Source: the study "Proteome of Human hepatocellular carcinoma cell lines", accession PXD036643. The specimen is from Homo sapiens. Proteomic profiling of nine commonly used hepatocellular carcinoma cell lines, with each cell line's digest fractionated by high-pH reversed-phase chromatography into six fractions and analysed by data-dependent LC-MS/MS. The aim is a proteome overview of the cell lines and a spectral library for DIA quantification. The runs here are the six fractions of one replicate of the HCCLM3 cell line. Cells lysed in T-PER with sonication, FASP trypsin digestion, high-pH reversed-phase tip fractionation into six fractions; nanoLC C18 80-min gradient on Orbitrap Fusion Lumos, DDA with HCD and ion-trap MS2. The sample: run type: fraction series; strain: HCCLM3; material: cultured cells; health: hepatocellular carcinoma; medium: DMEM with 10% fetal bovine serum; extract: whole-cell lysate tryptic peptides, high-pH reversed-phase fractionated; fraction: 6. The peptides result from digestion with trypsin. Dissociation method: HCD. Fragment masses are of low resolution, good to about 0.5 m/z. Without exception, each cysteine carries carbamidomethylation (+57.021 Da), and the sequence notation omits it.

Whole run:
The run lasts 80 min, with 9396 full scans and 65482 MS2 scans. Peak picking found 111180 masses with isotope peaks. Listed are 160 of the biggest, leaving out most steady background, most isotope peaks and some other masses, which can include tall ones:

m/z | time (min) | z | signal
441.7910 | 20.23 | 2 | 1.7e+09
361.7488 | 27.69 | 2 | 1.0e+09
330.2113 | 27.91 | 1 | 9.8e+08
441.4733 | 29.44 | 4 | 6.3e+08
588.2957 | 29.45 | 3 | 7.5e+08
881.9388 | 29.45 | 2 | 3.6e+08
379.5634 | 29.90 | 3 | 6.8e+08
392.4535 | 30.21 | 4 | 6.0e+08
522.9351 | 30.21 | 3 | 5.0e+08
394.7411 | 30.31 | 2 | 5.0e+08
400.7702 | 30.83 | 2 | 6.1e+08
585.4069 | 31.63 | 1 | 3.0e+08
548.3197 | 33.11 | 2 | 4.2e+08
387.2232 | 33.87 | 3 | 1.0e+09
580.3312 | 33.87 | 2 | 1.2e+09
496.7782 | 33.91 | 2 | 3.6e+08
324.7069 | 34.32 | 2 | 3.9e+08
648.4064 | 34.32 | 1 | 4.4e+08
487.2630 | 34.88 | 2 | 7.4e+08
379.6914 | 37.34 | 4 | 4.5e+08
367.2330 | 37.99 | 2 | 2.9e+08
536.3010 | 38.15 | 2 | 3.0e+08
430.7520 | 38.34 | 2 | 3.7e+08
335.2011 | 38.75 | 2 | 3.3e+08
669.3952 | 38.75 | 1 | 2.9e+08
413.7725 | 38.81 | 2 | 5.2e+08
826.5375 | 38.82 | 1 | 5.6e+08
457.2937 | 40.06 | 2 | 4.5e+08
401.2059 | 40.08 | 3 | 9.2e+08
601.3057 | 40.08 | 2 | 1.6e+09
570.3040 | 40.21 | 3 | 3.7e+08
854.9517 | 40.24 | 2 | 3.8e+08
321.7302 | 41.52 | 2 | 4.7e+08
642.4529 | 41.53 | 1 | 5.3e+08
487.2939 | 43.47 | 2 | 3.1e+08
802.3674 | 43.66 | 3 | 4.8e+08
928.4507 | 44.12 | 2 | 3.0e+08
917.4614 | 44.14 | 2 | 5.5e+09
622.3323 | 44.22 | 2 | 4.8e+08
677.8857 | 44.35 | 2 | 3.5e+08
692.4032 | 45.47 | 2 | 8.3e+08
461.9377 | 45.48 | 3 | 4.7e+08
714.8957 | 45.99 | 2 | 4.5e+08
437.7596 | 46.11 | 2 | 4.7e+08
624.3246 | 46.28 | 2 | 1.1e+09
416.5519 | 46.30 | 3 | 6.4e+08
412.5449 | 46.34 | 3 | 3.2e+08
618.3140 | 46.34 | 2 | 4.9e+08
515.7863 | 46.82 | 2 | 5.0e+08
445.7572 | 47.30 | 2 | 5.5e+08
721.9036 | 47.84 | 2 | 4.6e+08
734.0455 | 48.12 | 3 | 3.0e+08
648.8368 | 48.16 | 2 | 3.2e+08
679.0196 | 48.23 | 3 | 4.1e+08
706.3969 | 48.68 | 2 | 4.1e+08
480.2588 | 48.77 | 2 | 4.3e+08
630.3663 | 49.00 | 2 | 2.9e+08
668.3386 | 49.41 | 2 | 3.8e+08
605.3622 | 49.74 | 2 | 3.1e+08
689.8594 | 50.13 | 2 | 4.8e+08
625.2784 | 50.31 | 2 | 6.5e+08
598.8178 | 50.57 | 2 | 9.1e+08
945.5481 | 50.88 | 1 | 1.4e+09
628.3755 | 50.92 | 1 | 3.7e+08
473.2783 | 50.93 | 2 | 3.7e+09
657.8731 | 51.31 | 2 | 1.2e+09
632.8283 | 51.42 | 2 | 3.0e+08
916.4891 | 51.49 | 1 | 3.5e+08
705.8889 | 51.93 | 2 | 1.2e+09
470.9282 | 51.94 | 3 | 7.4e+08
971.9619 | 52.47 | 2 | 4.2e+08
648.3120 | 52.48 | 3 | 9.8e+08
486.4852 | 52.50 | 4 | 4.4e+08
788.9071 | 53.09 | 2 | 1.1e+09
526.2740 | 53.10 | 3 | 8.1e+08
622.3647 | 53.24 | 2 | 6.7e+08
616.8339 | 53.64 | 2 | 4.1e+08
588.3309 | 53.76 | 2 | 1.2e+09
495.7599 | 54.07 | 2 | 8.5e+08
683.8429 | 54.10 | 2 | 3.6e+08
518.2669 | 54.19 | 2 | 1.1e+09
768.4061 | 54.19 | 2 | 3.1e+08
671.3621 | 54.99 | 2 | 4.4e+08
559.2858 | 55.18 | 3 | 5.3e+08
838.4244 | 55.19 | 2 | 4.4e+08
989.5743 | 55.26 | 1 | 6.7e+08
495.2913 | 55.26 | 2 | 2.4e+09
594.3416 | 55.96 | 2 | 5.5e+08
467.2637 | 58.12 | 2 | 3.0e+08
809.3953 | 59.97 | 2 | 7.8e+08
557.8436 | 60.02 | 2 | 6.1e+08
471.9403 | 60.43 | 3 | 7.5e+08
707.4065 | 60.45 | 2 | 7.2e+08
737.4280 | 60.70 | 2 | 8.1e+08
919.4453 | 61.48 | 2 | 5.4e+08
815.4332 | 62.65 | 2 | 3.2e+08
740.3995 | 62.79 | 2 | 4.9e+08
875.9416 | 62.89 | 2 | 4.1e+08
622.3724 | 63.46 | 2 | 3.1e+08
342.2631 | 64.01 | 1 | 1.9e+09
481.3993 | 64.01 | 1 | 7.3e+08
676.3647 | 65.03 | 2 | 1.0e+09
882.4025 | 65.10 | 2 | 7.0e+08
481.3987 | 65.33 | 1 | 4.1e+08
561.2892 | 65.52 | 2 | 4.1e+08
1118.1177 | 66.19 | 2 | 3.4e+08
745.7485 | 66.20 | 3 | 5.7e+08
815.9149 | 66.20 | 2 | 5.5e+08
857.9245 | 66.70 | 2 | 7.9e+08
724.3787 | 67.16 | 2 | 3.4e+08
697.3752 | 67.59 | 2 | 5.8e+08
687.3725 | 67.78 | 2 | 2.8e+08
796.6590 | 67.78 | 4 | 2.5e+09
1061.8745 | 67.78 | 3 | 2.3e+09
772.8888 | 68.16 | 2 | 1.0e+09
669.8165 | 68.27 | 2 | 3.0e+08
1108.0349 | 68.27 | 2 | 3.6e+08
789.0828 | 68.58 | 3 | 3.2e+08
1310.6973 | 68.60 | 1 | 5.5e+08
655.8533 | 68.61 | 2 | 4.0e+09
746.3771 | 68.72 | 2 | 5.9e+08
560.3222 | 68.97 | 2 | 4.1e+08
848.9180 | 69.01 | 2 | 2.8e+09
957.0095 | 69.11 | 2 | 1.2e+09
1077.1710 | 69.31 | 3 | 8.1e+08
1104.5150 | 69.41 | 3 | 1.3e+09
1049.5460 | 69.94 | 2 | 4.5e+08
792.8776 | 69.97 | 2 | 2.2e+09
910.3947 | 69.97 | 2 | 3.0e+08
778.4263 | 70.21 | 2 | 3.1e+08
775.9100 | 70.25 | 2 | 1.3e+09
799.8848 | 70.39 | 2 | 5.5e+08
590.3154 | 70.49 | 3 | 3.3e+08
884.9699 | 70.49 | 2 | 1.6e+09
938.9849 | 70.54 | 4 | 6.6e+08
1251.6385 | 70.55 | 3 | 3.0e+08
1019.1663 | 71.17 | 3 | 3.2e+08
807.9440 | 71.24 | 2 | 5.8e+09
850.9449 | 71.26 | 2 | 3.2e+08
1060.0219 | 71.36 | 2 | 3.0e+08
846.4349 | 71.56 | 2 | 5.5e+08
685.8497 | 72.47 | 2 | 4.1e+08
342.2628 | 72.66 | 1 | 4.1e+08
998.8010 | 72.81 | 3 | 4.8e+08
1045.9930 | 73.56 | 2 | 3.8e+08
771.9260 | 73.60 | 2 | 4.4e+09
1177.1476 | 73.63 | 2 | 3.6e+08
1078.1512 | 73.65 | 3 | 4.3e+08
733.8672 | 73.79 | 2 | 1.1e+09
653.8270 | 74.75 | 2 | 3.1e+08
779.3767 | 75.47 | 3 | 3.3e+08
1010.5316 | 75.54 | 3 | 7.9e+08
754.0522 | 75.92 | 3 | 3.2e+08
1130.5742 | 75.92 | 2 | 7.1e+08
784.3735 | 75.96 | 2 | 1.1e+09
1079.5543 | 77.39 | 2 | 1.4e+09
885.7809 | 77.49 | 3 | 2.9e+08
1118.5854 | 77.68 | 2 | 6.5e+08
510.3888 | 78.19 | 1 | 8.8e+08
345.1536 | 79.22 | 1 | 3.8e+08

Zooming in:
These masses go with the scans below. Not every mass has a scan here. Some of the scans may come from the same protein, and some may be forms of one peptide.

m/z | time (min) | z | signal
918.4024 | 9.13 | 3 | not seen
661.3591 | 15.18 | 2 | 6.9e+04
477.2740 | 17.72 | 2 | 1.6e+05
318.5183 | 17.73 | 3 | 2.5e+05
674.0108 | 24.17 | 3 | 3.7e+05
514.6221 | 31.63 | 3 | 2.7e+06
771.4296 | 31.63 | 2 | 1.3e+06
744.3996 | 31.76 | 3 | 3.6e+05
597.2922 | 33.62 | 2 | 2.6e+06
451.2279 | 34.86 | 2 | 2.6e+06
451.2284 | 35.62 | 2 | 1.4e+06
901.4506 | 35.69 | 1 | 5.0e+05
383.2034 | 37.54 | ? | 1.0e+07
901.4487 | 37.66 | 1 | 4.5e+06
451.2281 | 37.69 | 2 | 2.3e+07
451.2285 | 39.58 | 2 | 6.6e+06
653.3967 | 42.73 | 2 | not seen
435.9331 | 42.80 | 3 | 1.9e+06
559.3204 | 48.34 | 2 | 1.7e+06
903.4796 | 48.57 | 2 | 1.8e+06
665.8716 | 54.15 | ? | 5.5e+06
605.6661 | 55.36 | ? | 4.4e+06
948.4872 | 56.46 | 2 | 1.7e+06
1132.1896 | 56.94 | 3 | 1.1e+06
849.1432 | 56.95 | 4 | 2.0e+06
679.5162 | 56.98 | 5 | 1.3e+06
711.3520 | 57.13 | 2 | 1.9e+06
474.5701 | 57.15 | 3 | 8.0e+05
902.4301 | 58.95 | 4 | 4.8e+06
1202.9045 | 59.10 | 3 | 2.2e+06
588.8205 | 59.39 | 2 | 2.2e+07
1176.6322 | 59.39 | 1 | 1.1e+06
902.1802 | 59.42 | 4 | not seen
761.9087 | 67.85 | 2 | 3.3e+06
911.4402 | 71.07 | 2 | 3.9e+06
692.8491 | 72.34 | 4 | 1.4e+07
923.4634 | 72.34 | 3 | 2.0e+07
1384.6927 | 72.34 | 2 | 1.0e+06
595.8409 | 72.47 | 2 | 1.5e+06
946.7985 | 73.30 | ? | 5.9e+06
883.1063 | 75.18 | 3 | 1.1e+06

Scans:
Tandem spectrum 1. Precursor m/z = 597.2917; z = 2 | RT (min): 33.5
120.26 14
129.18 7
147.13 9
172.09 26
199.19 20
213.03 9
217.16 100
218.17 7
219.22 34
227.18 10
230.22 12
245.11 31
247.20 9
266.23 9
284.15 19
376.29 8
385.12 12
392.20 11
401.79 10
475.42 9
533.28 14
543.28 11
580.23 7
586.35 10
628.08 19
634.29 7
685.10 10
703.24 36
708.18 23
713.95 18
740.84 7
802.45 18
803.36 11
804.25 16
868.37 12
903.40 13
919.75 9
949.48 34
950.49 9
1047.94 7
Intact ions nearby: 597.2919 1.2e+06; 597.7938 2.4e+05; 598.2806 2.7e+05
Possible sequences:
  MIFVCSATHK [99%]
From: Splicing factor 3B subunit 3 (SF3B3, Q15393)
Interpreted peaks:
- 147.13: y1+
- 284.15: y2+
- 385.12: y3+
- 543.28: y5+
- 703.24: y6+
- 802.45: y7+
- 401.79: y7++
- 949.48: y8+
- 475.42: y8++
- 245.11: b2+
- 392.20: b3+
- 129.18: y1-H2O+
- 266.23: y2-H2O+
- 227.18: b2-H2O+
- 634.29: b5-NH3+
- 217.16: a2+
- 803.36: y7+ M+1
- 950.49: y8+ M+1

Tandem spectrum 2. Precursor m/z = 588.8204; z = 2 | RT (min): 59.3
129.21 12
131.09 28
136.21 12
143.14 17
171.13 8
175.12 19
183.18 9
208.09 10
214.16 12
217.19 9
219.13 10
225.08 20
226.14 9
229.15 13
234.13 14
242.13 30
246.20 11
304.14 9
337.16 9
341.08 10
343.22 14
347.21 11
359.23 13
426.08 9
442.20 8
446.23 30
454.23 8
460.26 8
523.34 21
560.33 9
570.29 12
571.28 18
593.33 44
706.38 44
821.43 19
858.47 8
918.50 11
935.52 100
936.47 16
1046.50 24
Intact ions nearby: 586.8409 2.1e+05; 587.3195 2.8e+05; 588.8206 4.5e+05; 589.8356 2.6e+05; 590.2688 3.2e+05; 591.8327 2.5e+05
Possible sequences:
  LQNDLFSLAR [99%]
From: Puromycin-sensitive aminopeptidase (NPEPPS, P55786)
Interpreted peaks:
- 175.12: y1+
- 246.20: y2+
- 359.23: y3+
- 446.23: y4+
- 593.33: y5+
- 706.38: y6+
- 821.43: y7+
- 935.52: y8+
- 242.13: b2+
- 229.15: y2-NH3+
- 1046.50: y9-NH3+
- 225.08: b2-NH3+
- 454.23: b4-NH3+
- 214.16: a2+
- 936.47: y8+ M+1

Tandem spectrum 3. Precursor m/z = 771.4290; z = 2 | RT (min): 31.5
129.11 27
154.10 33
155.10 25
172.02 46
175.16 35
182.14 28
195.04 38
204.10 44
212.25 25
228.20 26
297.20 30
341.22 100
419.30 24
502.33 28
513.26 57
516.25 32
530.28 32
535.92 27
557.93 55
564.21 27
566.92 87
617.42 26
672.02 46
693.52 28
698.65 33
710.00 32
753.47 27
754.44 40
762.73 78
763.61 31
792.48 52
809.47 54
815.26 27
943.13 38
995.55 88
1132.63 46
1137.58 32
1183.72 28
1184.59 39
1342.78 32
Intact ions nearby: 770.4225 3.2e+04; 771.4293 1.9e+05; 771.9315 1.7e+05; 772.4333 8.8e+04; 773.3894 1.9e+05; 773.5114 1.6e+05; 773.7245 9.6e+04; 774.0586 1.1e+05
Possible sequences:
  QAPLHSVVQQLHGK [99%]
From: Ribosomal protein S6 kinase alpha-1 (RPS6KA1, Q15418)
Interpreted peaks:
- 204.10: y2+
- 341.22: y3+
- 809.47: y7+
- 995.55: y9+
- 1132.63: y10+
- 566.92: y10++
- 1342.78: y12+
- 672.02: y12++
- 297.20: b3+
- 129.11: y1-H2O+
- 564.21: y5-H2O+
- 182.14: b2-H2O+
- 530.28: b5-NH3+
- 617.42: b6-NH3+
- 535.92: b10-H2O++
- 1183.72: b11-H2O+
- 172.02: a2+
- 698.65: b13++ or y13-H2O++
- 762.73: parent-H2O++

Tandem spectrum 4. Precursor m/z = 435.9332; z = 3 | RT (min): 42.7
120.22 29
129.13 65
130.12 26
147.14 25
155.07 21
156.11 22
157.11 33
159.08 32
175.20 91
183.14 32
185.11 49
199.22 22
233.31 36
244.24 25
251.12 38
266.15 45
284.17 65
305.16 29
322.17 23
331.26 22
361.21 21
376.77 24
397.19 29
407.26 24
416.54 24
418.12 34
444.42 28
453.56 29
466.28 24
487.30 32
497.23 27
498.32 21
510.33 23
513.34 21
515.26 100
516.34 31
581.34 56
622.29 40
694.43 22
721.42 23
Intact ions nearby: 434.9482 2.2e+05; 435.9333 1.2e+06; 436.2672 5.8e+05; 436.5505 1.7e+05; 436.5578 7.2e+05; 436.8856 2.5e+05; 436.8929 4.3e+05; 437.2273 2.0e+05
Possible sequences:
  KIDSAPLALLHK [99%]
From: Serine/threonine-protein kinase Chk1 (CHEK1, O14757)
Interpreted peaks:
- 147.14: y1+
- 284.17: y2+
- 397.19: y3+
- 199.22: y3++
- 510.33: y4+
- 581.34: y5+
- 694.43: y6+
- 515.26: b5+
- 129.13: y1-H2O+
- 266.15: y2-H2O+
- 466.28: y9-H2O++
- 497.23: b5-H2O+
- 516.34: b5+ M+1

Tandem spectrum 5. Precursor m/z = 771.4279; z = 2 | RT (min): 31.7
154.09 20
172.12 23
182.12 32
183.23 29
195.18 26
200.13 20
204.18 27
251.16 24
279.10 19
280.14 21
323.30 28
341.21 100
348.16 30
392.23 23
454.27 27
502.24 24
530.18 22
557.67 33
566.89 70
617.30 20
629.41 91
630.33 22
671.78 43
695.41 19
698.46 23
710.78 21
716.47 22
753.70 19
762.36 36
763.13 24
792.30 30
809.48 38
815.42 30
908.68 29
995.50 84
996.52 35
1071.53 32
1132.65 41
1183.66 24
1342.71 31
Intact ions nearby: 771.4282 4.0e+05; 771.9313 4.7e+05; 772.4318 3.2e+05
The same precursor as scan 3 and at about the same time. The peaks in common include scan 3's y2+, y3+, y7+, y9+, y10+, y10++, y12+ and y12++.
Possible sequences:
  QAPLHSVVQQLHGK [99%]
From: Ribosomal protein S6 kinase alpha-1 (RPS6KA1, Q15418)
Interpreted peaks:
- 204.18: y2+
- 341.21: y3+
- 454.27: y4+
- 809.48: y7+
- 908.68: y8+
- 995.50: y9+
- 1132.65: y10+
- 566.89: y10++
- 1342.71: y12+
- 671.78: y12++
- 200.13: b2+
- 323.30: y3-H2O+
- 182.12: b2-H2O+
- 279.10: b3-H2O+
- 280.14: b3-NH3+
- 392.23: b4-H2O+
- 530.18: b5-NH3+
- 617.30: b6-NH3+
- 716.47: b7-NH3+
- 815.42: b8-NH3+
- 1071.53: b10-NH3+
- 1183.66: b11-H2O+
- 172.12: a2+
- 698.46: b13++ or y13-H2O++
- 762.36: parent-H2O++
- 996.52: y9+ M+1

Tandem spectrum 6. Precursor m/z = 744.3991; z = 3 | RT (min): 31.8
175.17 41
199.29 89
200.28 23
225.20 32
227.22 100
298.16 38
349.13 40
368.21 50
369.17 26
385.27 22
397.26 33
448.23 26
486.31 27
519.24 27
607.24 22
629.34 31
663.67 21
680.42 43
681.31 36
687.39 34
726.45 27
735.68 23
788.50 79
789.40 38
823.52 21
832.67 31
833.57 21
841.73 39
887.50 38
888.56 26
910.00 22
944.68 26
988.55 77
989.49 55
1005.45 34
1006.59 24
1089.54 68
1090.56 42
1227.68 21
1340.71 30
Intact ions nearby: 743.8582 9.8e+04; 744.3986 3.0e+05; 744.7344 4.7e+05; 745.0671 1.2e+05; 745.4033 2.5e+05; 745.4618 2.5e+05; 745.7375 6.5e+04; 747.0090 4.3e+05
Possible sequences:
  LLVSHGANVNHTTVTNSTPLR [99%]
From: Protein fem-1 homolog B (FEM1B, Q9UK73)
Interpreted peaks:
- 175.17: y1+
- 385.27: y3+
- 486.31: y4+
- 687.39: y6+
- 788.50: y7+
- 887.50: y8+
- 988.55: y9+
- 1089.54: y10+
- 1340.71: y12+
- 841.73: y16++
- 910.00: y17++
- 227.22: b2+
- 1005.45: b10+
- 368.21: y3-NH3+
- 944.68: y18-H2O++
- 199.29: a2+
- 298.16: a3+
- 607.24: y17+++ or b6+
- 789.40: y7+ M+1
- 888.56: y8+ M+1
- 989.49: y9+ M+1
- 1006.59: b10+ M+1
- 1090.56: y10+ M+1

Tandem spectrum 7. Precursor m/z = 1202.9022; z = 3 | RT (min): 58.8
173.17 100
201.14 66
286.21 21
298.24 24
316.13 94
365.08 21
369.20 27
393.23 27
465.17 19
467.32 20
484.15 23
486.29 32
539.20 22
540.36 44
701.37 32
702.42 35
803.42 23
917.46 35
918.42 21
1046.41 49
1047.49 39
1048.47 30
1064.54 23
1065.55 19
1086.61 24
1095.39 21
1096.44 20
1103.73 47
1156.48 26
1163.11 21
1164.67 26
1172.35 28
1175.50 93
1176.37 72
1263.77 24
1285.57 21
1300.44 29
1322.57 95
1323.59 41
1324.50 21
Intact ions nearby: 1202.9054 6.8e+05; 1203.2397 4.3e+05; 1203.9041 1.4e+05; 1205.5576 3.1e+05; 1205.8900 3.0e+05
Possible sequences:
  TVDLGLTGNHGVVHPSLADSANKFEENTYCFGR with an M+1 precursor [50%]
  TVDLGLTGNHGVVHPSLADSAN[+0.9840]KFEENTYCFGR [20%]
  TVDLGLTGNHGVVHPSLADSANKFEEN[+0.9840]TYCFGR [5%]
From: Complex I assembly factor ACAD9, mitochondrial (ACAD9, Q9H845), if the peptide is right
Interpreted peaks under the best match:
- 539.20: y4+
- 702.42: y5+
- 803.42: y6+
- 917.46: y7+
- 1046.41: y8+
- 1175.50: y9+
- 1322.57: y10+
- 1103.73: y19++
- 1172.35: y20++
- 201.14: b2+
- 316.13: b3+
- 486.29: b5+
- 1164.67: b12+
- 1263.77: b13+
- 298.24: b3-H2O+
- 173.17: a2+
- 1163.11: y20-H2O++ or y32-H2O+++
- 918.42: y7+ M+1
- 1047.49: y8+ M+1
- 1176.37: y9+ M+1
- 1323.59: y10+ M+1

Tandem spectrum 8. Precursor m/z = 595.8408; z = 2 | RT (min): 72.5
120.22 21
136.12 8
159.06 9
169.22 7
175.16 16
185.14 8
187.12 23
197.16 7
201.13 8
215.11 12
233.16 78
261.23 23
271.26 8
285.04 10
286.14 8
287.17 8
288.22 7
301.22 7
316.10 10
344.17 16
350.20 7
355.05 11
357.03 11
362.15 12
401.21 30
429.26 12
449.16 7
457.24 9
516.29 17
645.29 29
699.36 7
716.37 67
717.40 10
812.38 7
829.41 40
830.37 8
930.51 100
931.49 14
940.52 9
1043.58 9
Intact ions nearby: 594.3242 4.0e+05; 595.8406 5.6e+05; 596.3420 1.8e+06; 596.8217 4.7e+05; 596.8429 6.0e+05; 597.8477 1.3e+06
Possible sequences:
  LTFADELILR [99%]
From: Isoform 2 of Uncharacterized protein KIAA1958 (KIAA1958, Q8N8K9-2)
Interpreted peaks:
- 175.16: y1+
- 401.21: y3+
- 829.41: y7+
- 215.11: b2+
- 362.15: b3+
- 271.26: y2-NH3+
- 812.38: y7-NH3+
- 197.16: b2-H2O+
- 344.17: b3-H2O+
- 187.12: a2+
- 120.22: imm F
- 830.37: y7+ M+1

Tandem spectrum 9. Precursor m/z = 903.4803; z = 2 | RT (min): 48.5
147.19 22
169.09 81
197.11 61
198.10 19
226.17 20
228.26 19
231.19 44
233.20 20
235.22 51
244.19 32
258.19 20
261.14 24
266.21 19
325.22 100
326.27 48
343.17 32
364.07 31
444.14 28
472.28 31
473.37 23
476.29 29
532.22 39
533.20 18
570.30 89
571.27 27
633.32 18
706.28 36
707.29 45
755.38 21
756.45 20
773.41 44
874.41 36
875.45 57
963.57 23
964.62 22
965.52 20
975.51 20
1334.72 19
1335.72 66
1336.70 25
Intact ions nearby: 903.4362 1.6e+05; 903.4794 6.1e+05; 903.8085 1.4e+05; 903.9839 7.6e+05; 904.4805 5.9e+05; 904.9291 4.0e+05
Possible sequences:
  PVQFPYVTPAPHEPVK [98%]
From: E3 ubiquitin-protein ligase MGRN1 (MGRN1, O60291)
Interpreted peaks:
- 147.19: y1+
- 343.17: y3+
- 706.28: y6+
- 874.41: y8+
- 975.51: y9+
- 197.11: b2+
- 325.22: b3+
- 169.09: a2+
- 444.14: a4+
- 472.28: y4+ or b4+
- 1334.72: y12+ or b12+

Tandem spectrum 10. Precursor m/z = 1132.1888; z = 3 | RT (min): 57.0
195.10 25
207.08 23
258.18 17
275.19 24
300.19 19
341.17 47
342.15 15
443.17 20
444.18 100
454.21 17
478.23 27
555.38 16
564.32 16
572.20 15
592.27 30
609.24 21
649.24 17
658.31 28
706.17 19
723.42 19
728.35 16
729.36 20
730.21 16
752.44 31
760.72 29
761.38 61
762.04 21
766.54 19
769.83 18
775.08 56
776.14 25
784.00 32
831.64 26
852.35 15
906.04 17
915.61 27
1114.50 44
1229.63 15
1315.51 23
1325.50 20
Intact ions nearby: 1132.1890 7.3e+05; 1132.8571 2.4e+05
Possible sequences:
  QEVDHHWQASGGPHIVCILDVYENMHHGK with an M+1 precursor [90%]
From: MAP kinase-activated protein kinase 3 (MAPKAPK3, Q16644)
Interpreted peaks:
- 341.17: y3+
- 478.23: y4+
- 723.42: y6+
- 852.35: y7+
- 1114.50: y9+
- 1229.63: y10+
- 258.18: b2+
- 784.00: b14++
- 760.72: b20+++
- 1325.50: y11-NH3+
- 454.21: b4-H2O+
- 729.36: b6-NH3+
- 1315.51: b12-NH3+
- 775.08: b14-H2O++
- 444.18: a4+
- 592.27: y5-NH3+ or b5-NH3+
- 609.24: y5+ or b5+
- 728.35: y12++ or b6-H2O+

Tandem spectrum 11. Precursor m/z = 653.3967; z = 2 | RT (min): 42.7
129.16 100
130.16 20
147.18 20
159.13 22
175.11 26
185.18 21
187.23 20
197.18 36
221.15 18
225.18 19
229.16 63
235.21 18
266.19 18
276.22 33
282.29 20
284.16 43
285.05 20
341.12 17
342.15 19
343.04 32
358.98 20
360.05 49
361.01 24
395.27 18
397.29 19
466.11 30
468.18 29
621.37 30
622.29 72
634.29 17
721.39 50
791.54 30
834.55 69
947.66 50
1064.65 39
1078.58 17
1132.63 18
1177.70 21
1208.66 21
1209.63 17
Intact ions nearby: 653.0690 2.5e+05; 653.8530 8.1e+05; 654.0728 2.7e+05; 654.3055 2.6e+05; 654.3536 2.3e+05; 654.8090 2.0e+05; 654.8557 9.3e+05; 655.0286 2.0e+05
The same neutral mass as scan 4, at another charge and at about the same time. Recurring here: that scan's y1+, y2+ and y3+.
Possible sequences:
  KIDSAPLALLHK [90%]
From: Serine/threonine-protein kinase Chk1 (CHEK1, O14757)
Interpreted peaks:
- 147.18: y1+
- 284.16: y2+
- 397.29: y3+
- 791.54: y7+
- 1064.65: y10+
- 1177.70: y11+
- 129.16: y1-H2O+
- 266.19: y2-H2O+
- 225.18: b2-NH3+

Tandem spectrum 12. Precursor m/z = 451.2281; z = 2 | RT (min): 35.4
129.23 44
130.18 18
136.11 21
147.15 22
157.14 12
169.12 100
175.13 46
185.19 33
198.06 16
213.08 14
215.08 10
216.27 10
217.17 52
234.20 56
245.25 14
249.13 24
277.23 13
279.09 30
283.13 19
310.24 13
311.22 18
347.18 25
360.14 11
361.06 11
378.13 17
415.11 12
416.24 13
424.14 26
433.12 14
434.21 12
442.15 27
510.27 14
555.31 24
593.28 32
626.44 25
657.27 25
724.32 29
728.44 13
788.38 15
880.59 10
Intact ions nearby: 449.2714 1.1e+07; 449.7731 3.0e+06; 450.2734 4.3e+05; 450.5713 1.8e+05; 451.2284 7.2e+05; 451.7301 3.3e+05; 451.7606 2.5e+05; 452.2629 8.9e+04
Possible sequences:
  LMM[+15.9949]YISK [98%]
From: Elongation factor 2 (EEF2, P13639)
Interpreted peaks:
- 147.15: y1+
- 234.20: y2+
- 347.18: y3+
- 510.27: y4+
- 657.27: y5+
- 788.38: y6+
- 245.25: b2+
- 555.31: b4+
- 129.23: y1-H2O+
- 217.17: a2+
- 442.15: parent-H2O++
- 136.11: imm Y

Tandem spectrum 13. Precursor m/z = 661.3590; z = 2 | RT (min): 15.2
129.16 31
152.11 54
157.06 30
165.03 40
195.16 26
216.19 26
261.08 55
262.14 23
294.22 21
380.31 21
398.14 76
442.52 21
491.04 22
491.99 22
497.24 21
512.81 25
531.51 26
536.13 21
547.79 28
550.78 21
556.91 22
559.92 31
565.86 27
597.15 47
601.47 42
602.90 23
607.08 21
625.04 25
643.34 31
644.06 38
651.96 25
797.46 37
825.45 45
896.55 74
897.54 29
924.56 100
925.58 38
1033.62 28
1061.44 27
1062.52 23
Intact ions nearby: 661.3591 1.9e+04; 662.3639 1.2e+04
Possible sequences:
  RHPASYLVHGGK [90%]
From: Histone lysine demethylase PHF8 (PHF8, Q9UPP1)
Interpreted peaks:
- 261.08: y3+
- 398.14: y4+
- 497.24: y5+
- 294.22: b2+
- 825.45: b7+
- 924.56: b8+
- 1061.44: b9+
- 559.92: b10++
- 129.16: a1+ or y1-H2O+
- 531.51: b9++ or b5-H2O+
- 925.58: b8+ M+1
- 1062.52: b9+ M+1

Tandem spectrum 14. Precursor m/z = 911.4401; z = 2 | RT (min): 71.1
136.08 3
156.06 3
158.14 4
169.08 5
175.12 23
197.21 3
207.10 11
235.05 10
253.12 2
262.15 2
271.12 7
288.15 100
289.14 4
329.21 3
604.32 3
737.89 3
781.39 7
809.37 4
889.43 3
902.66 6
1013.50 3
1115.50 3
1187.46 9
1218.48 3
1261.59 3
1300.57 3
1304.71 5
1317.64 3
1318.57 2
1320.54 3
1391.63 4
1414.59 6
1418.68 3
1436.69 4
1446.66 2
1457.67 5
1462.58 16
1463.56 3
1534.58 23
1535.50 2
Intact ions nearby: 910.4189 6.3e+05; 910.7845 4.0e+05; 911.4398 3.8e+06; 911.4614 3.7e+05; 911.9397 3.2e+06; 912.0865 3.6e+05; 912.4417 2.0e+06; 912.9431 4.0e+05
Possible sequences:
  AYLPVNESFGFTADLR, carrying a sodium ion in place of a proton (+21.982 Da) at an undetermined site [40%]
From: Elongation factor 2 (EEF2, P13639), if the peptide is right
Interpreted peaks:
- 175.12: y1+
- 288.15: y2+
- 1013.50: y9+
- 737.89: y13++
- 235.05: b2+
- 809.37: b7+
- 1534.58: b14+
- 158.14: y1-NH3+
- 271.12: y2-NH3+
- 1261.59: y11-NH3+
- 1457.67: y13-NH3+
- 207.10: a2+
- 781.39: a7+
- 1320.54: a12+
- 1391.63: a13+
- 136.08: imm Y
- 1535.50: b14+ M+1

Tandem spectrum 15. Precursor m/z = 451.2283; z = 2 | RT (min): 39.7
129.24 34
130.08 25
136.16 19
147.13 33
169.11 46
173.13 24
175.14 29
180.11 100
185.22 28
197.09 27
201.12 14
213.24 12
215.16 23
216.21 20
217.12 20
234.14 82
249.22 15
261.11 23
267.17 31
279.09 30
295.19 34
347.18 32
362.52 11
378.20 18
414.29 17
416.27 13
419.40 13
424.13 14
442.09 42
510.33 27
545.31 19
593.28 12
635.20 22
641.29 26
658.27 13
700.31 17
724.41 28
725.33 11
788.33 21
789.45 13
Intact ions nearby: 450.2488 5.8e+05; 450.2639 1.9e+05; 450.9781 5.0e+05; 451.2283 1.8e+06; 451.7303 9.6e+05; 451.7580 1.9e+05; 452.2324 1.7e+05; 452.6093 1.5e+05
The same precursor as scan 12, but 4 min later. A modification may sit on another residue here, which would move the fragments between the two sites. Recurring here: that scan's y1+, y2+, y3+, y4+ and y6+.
Possible sequences:
  LM[+15.9949]MYISK [99%]
From: Elongation factor 2 (EEF2, P13639)
Interpreted peaks:
- 147.13: y1+
- 234.14: y2+
- 347.18: y3+
- 510.33: y4+
- 641.29: y5+
- 788.33: y6+
- 261.11: b2+
- 442.09: parent-H2O++
- 136.16: imm Y
- 789.45: y6+ M+1

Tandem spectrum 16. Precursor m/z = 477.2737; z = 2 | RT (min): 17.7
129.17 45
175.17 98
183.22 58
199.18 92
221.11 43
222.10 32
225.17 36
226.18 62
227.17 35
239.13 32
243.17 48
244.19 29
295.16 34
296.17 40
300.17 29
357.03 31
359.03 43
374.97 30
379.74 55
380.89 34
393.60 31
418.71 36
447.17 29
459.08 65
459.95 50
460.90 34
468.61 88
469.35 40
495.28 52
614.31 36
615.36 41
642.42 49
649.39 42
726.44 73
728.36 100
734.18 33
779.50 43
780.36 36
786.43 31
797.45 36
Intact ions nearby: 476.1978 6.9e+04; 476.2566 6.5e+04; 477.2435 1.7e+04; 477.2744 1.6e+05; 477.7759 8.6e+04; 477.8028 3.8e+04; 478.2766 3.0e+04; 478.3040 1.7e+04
Possible sequences:
  RAPIGFHR [99%]
From: Spermatogenesis-defective protein 39 homolog (VIPAS39, Q9H9C1)
Interpreted peaks:
- 175.17: y1+
- 726.44: y6+
- 797.45: y7+
- 495.28: b5+
- 642.42: b6+
- 779.50: b7+
- 129.17: a1+
- 468.61: parent-H2O++

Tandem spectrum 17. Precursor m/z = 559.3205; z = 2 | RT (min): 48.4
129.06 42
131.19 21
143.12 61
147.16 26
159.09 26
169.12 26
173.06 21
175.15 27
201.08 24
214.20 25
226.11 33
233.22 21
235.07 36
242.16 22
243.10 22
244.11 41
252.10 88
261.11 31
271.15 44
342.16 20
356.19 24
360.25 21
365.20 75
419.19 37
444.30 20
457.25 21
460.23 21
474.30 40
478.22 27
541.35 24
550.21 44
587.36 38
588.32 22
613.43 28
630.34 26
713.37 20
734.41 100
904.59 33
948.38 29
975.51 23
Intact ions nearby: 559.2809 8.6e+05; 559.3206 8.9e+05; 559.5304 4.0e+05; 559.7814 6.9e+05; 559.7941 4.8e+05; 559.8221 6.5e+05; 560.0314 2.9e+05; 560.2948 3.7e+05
Possible sequences:
  AAAGIFLNNVK [95%]
From: Fructose-2,6-bisphosphatase TIGAR (TIGAR, Q9NQ88)
Interpreted peaks:
- 147.16: y1+
- 360.25: y3+
- 474.30: y4+
- 587.36: y5+
- 734.41: y6+
- 904.59: y8+
- 975.51: y9+
- 143.12: b2+
- 214.20: b3+
- 271.15: b4+
- 129.06: y1-H2O+
- 342.16: y3-H2O+
- 457.25: y4-NH3+
- 243.10: a4+
- 550.21: parent-H2O++

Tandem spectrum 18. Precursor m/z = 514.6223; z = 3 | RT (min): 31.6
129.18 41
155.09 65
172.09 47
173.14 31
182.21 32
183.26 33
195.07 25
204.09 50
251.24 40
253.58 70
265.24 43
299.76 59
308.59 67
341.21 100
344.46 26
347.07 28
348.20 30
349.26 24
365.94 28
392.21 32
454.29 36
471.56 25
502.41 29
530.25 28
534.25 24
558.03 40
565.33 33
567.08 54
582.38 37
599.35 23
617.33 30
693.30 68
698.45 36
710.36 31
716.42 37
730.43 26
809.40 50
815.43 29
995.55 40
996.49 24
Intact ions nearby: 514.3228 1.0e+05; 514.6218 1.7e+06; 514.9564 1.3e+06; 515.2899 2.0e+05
The same neutral mass as scan 3, in a different charge state and at about the same time. The peaks in common include scan 3's y2+, y3+, y7+, y9+ and y10++.
Possible sequences:
  QAPLHSVVQQLHGK [99%]
From: Ribosomal protein S6 kinase alpha-1 (RPS6KA1, Q15418)
Interpreted peaks:
- 204.09: y2+
- 341.21: y3+
- 454.29: y4+
- 582.38: y5+
- 710.36: y6+
- 809.40: y7+
- 995.55: y9+
- 567.08: y10++
- 698.45: b13++
- 129.18: y1-H2O+
- 392.21: b4-H2O+
- 530.25: b5-NH3+
- 617.33: b6-NH3+
- 815.43: b8-NH3+
- 172.09: a2+
- 996.49: y9+ M+1

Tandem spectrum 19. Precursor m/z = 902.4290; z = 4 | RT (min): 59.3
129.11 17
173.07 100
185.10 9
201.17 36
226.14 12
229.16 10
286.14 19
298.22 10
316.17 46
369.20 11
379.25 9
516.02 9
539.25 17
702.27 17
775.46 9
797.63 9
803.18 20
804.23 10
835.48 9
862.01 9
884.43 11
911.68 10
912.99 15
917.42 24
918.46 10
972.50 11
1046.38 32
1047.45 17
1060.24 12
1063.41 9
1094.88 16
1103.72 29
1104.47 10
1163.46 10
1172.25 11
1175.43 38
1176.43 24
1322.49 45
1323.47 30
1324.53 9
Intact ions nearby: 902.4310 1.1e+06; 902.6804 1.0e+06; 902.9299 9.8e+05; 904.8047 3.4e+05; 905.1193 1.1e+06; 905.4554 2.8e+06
Possible sequences:
  TVDLGLTGNHGVVHPSLADSANKFEENTYCFGR with an M+1 precursor [80%]
From: Complex I assembly factor ACAD9, mitochondrial (ACAD9, Q9H845), if the peptide is right
Interpreted peaks:
- 379.25: y3+
- 539.25: y4+
- 702.27: y5+
- 803.18: y6+
- 917.42: y7+
- 1046.38: y8+
- 1175.43: y9+
- 1322.49: y10+
- 862.01: y14++
- 1103.72: y19++
- 1172.25: y20++
- 201.17: b2+
- 316.17: b3+
- 173.07: a2+
- 804.23: y6+ M+1
- 918.46: y7+ M+1
- 1176.43: y9+ M+1
- 1323.47: y10+ M+1

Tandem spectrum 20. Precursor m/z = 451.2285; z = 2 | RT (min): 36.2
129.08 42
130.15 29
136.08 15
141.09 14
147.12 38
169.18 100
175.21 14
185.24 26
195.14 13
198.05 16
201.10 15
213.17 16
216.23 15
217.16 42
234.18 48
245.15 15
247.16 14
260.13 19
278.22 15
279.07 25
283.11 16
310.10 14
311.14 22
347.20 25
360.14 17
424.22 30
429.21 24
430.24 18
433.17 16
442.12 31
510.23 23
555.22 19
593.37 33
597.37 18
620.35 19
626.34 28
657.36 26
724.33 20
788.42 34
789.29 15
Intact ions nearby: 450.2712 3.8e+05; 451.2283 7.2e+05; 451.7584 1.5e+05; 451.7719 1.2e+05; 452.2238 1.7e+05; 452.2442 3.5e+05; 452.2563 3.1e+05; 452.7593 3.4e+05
The same precursor as scan 15, but 4 min earlier. A modification may sit on another residue here, which would move the fragments between the two sites. The peaks in common include scan 15's y1+, y2+, y3+, y4+ and y6+.
Possible sequences:
  LMM[+15.9949]YISK [99%]
From: Elongation factor 2 (EEF2, P13639)
Interpreted peaks:
- 147.12: y1+
- 234.18: y2+
- 347.20: y3+
- 510.23: y4+
- 657.36: y5+
- 788.42: y6+
- 245.15: b2+
- 555.22: b4+
- 129.08: y1-H2O+
- 217.16: a2+
- 442.12: parent-H2O++
- 136.08: imm Y
- 789.29: y6+ M+1

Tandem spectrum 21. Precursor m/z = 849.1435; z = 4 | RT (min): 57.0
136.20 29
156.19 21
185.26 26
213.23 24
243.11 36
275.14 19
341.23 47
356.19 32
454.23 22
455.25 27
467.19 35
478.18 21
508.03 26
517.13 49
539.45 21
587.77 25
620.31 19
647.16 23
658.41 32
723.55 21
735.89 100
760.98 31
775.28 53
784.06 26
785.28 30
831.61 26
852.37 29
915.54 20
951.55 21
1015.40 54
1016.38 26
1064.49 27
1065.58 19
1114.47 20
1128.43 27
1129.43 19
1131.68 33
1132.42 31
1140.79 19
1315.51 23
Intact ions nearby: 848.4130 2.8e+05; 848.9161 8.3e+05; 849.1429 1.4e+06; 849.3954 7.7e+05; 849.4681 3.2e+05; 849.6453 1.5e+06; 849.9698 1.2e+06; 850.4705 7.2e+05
Possible sequences:
  QEVDHHWQASGGPHIVCILDVYENMHHGK [90%]
From: MAP kinase-activated protein kinase 3 (MAPKAPK3, Q16644)
Interpreted peaks:
- 341.23: y3+
- 478.18: y4+
- 723.55: y6+
- 852.37: y7+
- 1015.40: y8+
- 1114.47: y9+
- 1132.42: y20++
- 467.19: b7++
- 784.06: b14++
- 647.16: b17+++
- 1140.79: b20++
- 760.98: b20+++
- 1064.49: b27+++
- 454.23: b4-H2O+
- 455.25: b4-NH3+
- 831.61: b15-H2O++
- 1131.68: b9+ or b20-H2O++
- 1315.51: b12-NH3+ or y23-H2O++
- 136.20: imm Y
- 1016.38: y8+ M+1

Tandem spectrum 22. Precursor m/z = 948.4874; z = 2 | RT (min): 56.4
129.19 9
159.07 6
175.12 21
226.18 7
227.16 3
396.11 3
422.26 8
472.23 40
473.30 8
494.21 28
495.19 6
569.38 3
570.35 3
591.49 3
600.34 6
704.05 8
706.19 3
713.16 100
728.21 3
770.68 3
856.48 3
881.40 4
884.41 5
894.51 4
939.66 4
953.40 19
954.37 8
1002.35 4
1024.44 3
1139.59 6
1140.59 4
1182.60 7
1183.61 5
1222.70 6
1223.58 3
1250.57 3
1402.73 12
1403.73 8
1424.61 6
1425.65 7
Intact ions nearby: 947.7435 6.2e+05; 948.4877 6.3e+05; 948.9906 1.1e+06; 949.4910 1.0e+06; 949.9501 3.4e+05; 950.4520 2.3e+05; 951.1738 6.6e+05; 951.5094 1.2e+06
Possible sequences:
  LGWDPKPGEGHLDALLR + a sodium ion in place of a proton (+21.982 Da) (site open) [40%]
From: Puromycin-sensitive aminopeptidase (NPEPPS, P55786), if the peptide is right
Interpreted peaks:
- 175.12: y1+
- 894.51: y8+
- 600.34: y11++
- 713.16: y13++
- 1002.35: b9+
- 1424.61: b13+
- 570.35: y5-NH3+
- 1182.60: y11-NH3+
- 472.23: b4+ or y4+
- 939.66: parent-H2O++
- 159.07: imm W
- 1183.61: y11-NH3+ M+1

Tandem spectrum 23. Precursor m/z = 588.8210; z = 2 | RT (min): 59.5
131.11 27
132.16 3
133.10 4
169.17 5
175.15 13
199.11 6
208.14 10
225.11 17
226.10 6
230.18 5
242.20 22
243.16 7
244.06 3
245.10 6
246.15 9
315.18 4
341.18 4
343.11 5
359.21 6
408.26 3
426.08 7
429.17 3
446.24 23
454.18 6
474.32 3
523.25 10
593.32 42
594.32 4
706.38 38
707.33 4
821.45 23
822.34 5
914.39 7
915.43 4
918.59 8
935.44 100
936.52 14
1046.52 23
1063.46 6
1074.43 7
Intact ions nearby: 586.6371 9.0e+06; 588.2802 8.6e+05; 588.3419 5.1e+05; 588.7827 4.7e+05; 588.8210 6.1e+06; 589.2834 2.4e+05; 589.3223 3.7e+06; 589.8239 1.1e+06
Same precursor as scan 2 and at about the same time. The peaks in common include scan 2's y1+, y2+, y3+, y4+, y5+, y6+, y7+ and y8+.
Possible sequences:
  LQNDLFSLAR [99%]
From: Puromycin-sensitive aminopeptidase (NPEPPS, P55786)
Interpreted peaks:
- 175.15: y1+
- 246.15: y2+
- 359.21: y3+
- 446.24: y4+
- 593.32: y5+
- 706.38: y6+
- 821.45: y7+
- 935.44: y8+
- 1063.46: y9+
- 242.20: b2+
- 341.18: y3-H2O+
- 429.17: y4-NH3+
- 918.59: y8-NH3+
- 1046.52: y9-NH3+
- 523.25: y9-H2O++
- 225.11: b2-NH3+
- 454.18: b4-NH3+
- 914.39: b8-NH3+
- 594.32: y5+ M+1
- 707.33: y6+ M+1
- 822.34: y7+ M+1
- 915.43: b8-NH3+ M+1
- 936.52: y8+ M+1

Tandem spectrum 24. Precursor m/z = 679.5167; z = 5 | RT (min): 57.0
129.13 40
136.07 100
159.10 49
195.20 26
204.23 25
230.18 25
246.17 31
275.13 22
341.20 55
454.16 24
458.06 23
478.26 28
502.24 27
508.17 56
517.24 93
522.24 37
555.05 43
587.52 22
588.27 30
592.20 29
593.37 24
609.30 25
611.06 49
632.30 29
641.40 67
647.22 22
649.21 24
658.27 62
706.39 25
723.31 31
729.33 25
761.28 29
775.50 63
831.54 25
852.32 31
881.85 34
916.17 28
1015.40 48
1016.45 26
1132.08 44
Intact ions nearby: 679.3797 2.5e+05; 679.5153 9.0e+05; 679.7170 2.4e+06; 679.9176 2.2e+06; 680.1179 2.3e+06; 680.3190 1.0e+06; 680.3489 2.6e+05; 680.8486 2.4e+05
Same neutral mass as scan 21, at another charge and at about the same time. The peaks in common include scan 21's b17+++, y3+, y4+, y6+, y7+, y8+ and y20++.
Possible sequences:
  QEVDHHWQASGGPHIVCILDVYENMHHGK [90%]
From: MAP kinase-activated protein kinase 3 (MAPKAPK3, Q16644)
Interpreted peaks:
- 204.23: y2+
- 341.20: y3+
- 478.26: y4+
- 609.30: y5+
- 723.31: y6+
- 852.32: y7+
- 1015.40: y8+
- 508.17: y8++
- 1132.08: y20++
- 647.22: b17+++
- 129.13: y1-H2O+
- 454.16: b4-H2O+
- 729.33: b6-NH3+
- 831.54: b15-H2O++
- 230.18: a2+
- 592.20: b5-NH3+ or y5-NH3+
- 136.07: imm Y
- 159.10: imm W
- 1016.45: y8+ M+1

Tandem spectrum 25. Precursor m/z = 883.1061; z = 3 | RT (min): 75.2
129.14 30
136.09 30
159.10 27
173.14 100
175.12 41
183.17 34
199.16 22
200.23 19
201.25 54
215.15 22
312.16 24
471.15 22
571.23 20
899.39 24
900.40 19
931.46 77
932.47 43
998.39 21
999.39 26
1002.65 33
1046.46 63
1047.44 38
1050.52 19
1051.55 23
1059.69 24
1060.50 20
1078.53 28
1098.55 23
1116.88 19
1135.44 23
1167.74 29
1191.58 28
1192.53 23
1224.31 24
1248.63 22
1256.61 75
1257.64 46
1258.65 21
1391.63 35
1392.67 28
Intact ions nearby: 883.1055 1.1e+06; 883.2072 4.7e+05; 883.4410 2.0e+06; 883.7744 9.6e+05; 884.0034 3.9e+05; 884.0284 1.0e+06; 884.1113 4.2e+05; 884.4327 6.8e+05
Possible sequences:
  SILTDNPTWIIDPIDGTTNFVHR with a sodium ion in place of a proton (+21.982 Da) (unlocalised) [40%]
From: Inositol monophosphatase 1 (IMPA1, P29218), if the peptide is right
Interpreted peaks:
- 175.12: y1+
- 312.16: y2+
- 931.46: y8+
- 1046.46: y9+
- 1256.61: y11+
- 1002.65: y17++
- 1059.69: y18++
- 1116.88: y19++
- 1167.74: y20++
- 1224.31: y21++
- 201.25: b2+
- 1391.63: b12+
- 1050.52: y18-H2O++
- 183.17: b2-H2O+
- 173.14: a2+
- 571.23: b10++ or y10-H2O++
- 159.10: imm W
- 932.47: y8+ M+1
- 1047.44: y9+ M+1
- 1257.64: y11+ M+1
- 1392.67: b12+ M+1

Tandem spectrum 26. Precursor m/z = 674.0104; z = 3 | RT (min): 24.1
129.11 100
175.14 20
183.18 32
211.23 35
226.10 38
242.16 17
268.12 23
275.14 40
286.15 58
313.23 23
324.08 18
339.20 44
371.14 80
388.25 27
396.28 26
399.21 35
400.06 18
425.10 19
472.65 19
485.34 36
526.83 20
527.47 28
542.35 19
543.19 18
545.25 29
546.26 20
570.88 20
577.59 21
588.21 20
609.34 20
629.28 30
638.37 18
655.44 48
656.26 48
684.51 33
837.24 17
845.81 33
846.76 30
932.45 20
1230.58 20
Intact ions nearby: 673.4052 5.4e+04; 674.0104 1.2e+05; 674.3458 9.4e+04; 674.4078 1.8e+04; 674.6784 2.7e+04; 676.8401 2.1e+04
Possible sequences:
  SNKPIIHNAISHCCLAGK [90%]
From: Calmodulin-regulated spectrin-associated protein 1 (CAMSAP1, Q5T5Y3)
Interpreted peaks:
- 275.14: y3+
- 388.25: y4+
- 932.45: y8+
- 1230.58: y11+
- 684.51: y12++
- 845.81: y15++
- 588.21: b11++
- 129.11: y1-H2O+
- 313.23: b3-NH3+
- 545.25: b10++ or b14+++

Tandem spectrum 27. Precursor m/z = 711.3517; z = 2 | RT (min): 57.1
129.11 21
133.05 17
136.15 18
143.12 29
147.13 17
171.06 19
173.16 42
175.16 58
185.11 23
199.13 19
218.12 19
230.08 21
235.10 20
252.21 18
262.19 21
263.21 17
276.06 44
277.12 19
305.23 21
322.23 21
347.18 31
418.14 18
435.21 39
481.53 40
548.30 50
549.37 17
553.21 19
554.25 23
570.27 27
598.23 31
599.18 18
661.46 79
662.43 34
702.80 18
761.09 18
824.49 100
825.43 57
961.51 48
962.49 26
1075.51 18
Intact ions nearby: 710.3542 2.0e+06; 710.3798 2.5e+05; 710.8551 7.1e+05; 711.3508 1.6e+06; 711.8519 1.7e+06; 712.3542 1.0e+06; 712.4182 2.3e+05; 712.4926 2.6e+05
Possible sequences:
  CDANHYIILFR [99%]
From: Calmodulin-regulated spectrin-associated protein 1 (CAMSAP1, Q5T5Y3)
Interpreted peaks:
- 175.16: y1+
- 322.23: y2+
- 435.21: y3+
- 548.30: y4+
- 661.46: y5+
- 824.49: y6+
- 961.51: y7+
- 481.53: y7++
- 1075.51: y8+
- 276.06: b2+
- 347.18: b3+
- 598.23: b5+
- 305.23: y2-NH3+
- 133.05: a1+
- 136.15: imm Y
- 549.37: y4+ M+1
- 662.43: y5+ M+1
- 825.43: y6+ M+1
- 962.49: y7+ M+1

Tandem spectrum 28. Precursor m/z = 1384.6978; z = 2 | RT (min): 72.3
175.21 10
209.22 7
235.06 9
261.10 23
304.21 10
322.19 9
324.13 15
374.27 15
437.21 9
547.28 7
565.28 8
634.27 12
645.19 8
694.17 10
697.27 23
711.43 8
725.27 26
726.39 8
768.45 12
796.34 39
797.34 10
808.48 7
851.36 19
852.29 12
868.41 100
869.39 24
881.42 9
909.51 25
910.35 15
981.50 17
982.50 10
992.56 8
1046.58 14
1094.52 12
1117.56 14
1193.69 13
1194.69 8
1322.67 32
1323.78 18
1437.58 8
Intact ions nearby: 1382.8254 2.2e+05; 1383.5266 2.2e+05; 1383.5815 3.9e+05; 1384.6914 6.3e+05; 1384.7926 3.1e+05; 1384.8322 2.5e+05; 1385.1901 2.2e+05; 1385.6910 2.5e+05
Possible sequences:
  MEIVDHALHALTDEVIIPHSGWER [99%]
From: Catenin delta-1 (CTNND1, O60716)
Interpreted peaks:
- 175.21: y1+
- 304.21: y2+
- 547.28: y4+
- 634.27: y5+
- 868.41: y7+
- 981.50: y8+
- 1094.52: y9+
- 1193.69: y10+
- 1322.67: y11+
- 1437.58: y12+
- 261.10: b2+
- 374.27: b3+
- 725.27: b6+
- 796.34: b7+
- 909.51: b8+
- 1046.58: b9+
- 1117.56: b10+
- 851.36: y7-NH3+
- 697.27: a6+
- 768.45: a7+
- 881.42: a8+
- 726.39: b6+ M+1
- 797.34: b7+ M+1
- 852.29: y7-NH3+ M+1
- 869.39: y7+ M+1
- 910.35: b8+ M+1
- 982.50: y8+ M+1
- 1194.69: y10+ M+1
- 1323.78: y11+ M+1

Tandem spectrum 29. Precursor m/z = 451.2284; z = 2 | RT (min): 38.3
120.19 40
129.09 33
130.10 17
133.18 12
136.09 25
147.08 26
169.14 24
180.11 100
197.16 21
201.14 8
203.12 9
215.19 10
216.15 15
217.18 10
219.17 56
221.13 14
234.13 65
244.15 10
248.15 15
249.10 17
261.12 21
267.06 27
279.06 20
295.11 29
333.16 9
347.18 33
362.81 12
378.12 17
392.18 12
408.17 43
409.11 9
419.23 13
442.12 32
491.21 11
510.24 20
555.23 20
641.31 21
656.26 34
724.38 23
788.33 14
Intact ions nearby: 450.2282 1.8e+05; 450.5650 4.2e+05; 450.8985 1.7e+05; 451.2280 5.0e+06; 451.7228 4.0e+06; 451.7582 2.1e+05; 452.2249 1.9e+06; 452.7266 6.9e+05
The same precursor as scan 20, but 2 min later. A modification may sit on another residue here, which would move the fragments between the two sites. The peaks in common include that scan's b4+, y1+, y2+, y3+, y4+ and y6+.
Possible sequences:
  LM[+15.9949]MYISK [99%]
From: Elongation factor 2 (EEF2, P13639)
Interpreted peaks:
- 147.08: y1+
- 234.13: y2+
- 347.18: y3+
- 510.24: y4+
- 641.31: y5+
- 788.33: y6+
- 261.12: b2+
- 392.18: b3+
- 555.23: b4+
- 129.09: y1-H2O+
- 216.15: y2-H2O+
- 442.12: parent-H2O++
- 136.09: imm Y

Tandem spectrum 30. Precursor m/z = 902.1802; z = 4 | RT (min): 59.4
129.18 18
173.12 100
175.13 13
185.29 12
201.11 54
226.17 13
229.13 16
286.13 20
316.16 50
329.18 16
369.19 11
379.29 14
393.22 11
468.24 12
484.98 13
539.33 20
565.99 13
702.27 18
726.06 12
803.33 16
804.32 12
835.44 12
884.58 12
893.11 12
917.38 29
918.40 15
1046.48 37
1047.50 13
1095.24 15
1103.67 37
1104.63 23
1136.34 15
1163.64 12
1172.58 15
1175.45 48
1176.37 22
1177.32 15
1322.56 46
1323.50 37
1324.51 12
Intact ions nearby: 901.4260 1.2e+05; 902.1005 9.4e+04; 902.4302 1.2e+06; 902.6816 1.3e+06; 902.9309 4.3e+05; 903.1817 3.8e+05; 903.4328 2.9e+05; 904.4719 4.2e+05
Possible sequences:
  TVDLGLTGNHGVVHPSLADSANKFEENTYCFGR [90%]
From: Complex I assembly factor ACAD9, mitochondrial (ACAD9, Q9H845)
Interpreted peaks:
- 175.13: y1+
- 379.29: y3+
- 539.33: y4+
- 702.27: y5+
- 803.33: y6+
- 917.38: y7+
- 1046.48: y8+
- 1175.45: y9+
- 1322.56: y10+
- 726.06: y11++
- 1103.67: y19++
- 201.11: b2+
- 316.16: b3+
- 468.24: b5-H2O+
- 173.12: a2+
- 918.40: y7+ M+1
- 1176.37: y9+ M+1
- 1323.50: y10+ M+1

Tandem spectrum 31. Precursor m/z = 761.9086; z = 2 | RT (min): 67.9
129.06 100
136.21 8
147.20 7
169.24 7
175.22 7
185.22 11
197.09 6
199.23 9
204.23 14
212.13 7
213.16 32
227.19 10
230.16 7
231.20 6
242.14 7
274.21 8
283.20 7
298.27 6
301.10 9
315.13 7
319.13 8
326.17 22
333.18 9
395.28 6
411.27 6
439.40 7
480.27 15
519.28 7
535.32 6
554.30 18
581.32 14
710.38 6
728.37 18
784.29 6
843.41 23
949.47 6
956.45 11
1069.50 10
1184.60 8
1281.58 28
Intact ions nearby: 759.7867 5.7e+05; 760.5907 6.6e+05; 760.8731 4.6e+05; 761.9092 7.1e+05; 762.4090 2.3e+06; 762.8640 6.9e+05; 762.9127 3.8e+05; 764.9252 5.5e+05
Possible sequences:
  LKPDLLDFTFEGK [99%]
From: Puromycin-sensitive aminopeptidase (NPEPPS, P55786) (or a close relative)
Interpreted peaks:
- 147.20: y1+
- 204.23: y2+
- 333.18: y3+
- 480.27: y4+
- 581.32: y5+
- 728.37: y6+
- 843.41: y7+
- 956.45: y8+
- 1069.50: y9+
- 535.32: y9++
- 1184.60: y10+
- 1281.58: y11+
- 242.14: b2+
- 129.06: y1-H2O+
- 315.13: y3-H2O+
- 710.38: y6-H2O+

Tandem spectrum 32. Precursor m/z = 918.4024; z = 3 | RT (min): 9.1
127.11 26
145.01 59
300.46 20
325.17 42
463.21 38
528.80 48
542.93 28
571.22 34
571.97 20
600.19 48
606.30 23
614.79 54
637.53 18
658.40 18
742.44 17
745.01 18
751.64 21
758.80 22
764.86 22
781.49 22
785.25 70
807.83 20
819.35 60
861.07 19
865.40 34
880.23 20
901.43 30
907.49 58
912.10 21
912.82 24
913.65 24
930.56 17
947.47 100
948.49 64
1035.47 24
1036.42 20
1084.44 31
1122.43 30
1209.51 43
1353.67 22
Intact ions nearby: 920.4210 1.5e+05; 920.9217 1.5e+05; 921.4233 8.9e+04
Possible sequences:
  SGQSSRGERHGSSSGSSSSYGQHGSGSR [90%]
From: Hornerin (HRNR, Q86YZ3), a common contaminant
Interpreted peaks:
- 463.21: y5+
- 600.19: y6+
- 785.25: y8+
- 1035.47: y10+
- 1122.43: y11+
- 1209.51: y12+
- 1353.67: y14+
- 145.01: b2+
- 127.11: b2-H2O+
- 1036.42: y10+ M+1

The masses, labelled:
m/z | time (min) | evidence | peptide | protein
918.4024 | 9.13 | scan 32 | SGQSSRGERHGSSSGSSSSYGQHGSGSR | HRNR, a contaminant
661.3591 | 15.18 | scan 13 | RHPASYLVHGGK | PHF8
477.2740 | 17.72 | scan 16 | RAPIGFHR | VIPAS39
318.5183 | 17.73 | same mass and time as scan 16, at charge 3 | RAPIGFHR | VIPAS39
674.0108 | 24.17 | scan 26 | SNKPIIHNAISHCCLAGK | CAMSAP1
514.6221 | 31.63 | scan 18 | QAPLHSVVQQLHGK | RPS6KA1
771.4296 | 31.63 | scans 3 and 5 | QAPLHSVVQQLHGK | RPS6KA1
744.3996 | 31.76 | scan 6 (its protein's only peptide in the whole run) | LLVSHGANVNHTTVTNSTPLR | FEM1B (rests on one peptide)
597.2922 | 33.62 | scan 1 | MIFVCSATHK | SF3B3
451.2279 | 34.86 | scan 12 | LMM[+15.9949]YISK | EEF2
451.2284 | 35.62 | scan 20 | LMM[+15.9949]YISK | EEF2
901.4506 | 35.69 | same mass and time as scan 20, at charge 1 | LMM[+15.9949]YISK | EEF2
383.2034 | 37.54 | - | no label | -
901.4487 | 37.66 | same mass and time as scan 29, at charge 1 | LM[+15.9949]MYISK | EEF2
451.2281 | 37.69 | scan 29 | LM[+15.9949]MYISK | EEF2
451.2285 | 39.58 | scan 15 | LM[+15.9949]MYISK | EEF2
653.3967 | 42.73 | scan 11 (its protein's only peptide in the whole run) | KIDSAPLALLHK | CHEK1 (rests on one peptide)
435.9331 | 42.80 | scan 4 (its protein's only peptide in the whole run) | KIDSAPLALLHK | CHEK1 (rests on one peptide)
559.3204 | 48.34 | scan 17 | AAAGIFLNNVK | TIGAR
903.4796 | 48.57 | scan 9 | PVQFPYVTPAPHEPVK | MGRN1
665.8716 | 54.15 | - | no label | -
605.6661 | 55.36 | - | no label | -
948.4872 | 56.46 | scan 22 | LGWDPKPGEGHLDALLR and a sodium ion in place of a proton (+21.982 Da), position not fixed by the fragments (only a guess) | NPEPPS, if the peptide is right
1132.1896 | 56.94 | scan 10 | QEVDHHWQASGGPHIVCILDVYENMHHGK with an M+1 precursor | MAPKAPK3
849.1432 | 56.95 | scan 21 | QEVDHHWQASGGPHIVCILDVYENMHHGK | MAPKAPK3
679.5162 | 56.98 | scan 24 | QEVDHHWQASGGPHIVCILDVYENMHHGK | MAPKAPK3
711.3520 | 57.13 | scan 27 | CDANHYIILFR | CAMSAP1
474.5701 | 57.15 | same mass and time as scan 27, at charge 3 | CDANHYIILFR | CAMSAP1
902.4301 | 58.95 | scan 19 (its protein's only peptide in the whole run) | TVDLGLTGNHGVVHPSLADSANKFEENTYCFGR with an M+1 precursor (uncertain) | ACAD9, if the peptide is right (rests on one peptide)
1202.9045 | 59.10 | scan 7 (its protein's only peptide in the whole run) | TVDLGLTGNHGVVHPSLADSANKFEENTYCFGR with an M+1 precursor (only a guess) | ACAD9, if the peptide is right (rests on one peptide)
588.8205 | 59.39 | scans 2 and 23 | LQNDLFSLAR | NPEPPS
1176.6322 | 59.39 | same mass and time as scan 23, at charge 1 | LQNDLFSLAR | NPEPPS
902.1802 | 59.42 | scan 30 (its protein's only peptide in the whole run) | TVDLGLTGNHGVVHPSLADSANKFEENTYCFGR | ACAD9 (rests on one peptide)
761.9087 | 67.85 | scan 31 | LKPDLLDFTFEGK | NPEPPS (or a close relative)
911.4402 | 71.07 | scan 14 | AYLPVNESFGFTADLR, carrying a sodium ion in place of a proton (+21.982 Da) at an undetermined site (only a guess) | EEF2, if the peptide is right
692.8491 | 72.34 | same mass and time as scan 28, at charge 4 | MEIVDHALHALTDEVIIPHSGWER | CTNND1
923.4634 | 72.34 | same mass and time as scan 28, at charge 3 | MEIVDHALHALTDEVIIPHSGWER | CTNND1
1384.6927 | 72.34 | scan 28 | MEIVDHALHALTDEVIIPHSGWER | CTNND1
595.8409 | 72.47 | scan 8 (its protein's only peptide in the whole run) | LTFADELILR | Isoform 2 of Uncharacterized protein KIAA1958 (Q8N8K9-2) (rests on one peptide)
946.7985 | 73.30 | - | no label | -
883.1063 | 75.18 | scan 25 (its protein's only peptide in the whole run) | SILTDNPTWIIDPIDGTTNFVHR + a sodium ion in place of a proton (+21.982 Da) (site open) (only a guess) | IMPA1, if the peptide is right (rests on one peptide)

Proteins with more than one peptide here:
- Scans 2, 23 and 31: 2 peptides of Puromycin-sensitive aminopeptidase (NPEPPS, P55786). These scans cover residues 67-79 and 618-627 of its 919 residues. 1 of the peptides could also come from a close relative. Scan 22 may belong here too.
- Scans 26 and 27: 2 peptides of Calmodulin-regulated spectrin-associated protein 1 (CAMSAP1, Q5T5Y3). These scans cover residues 1474-1491 and 1507-1517 of its 1602 residues.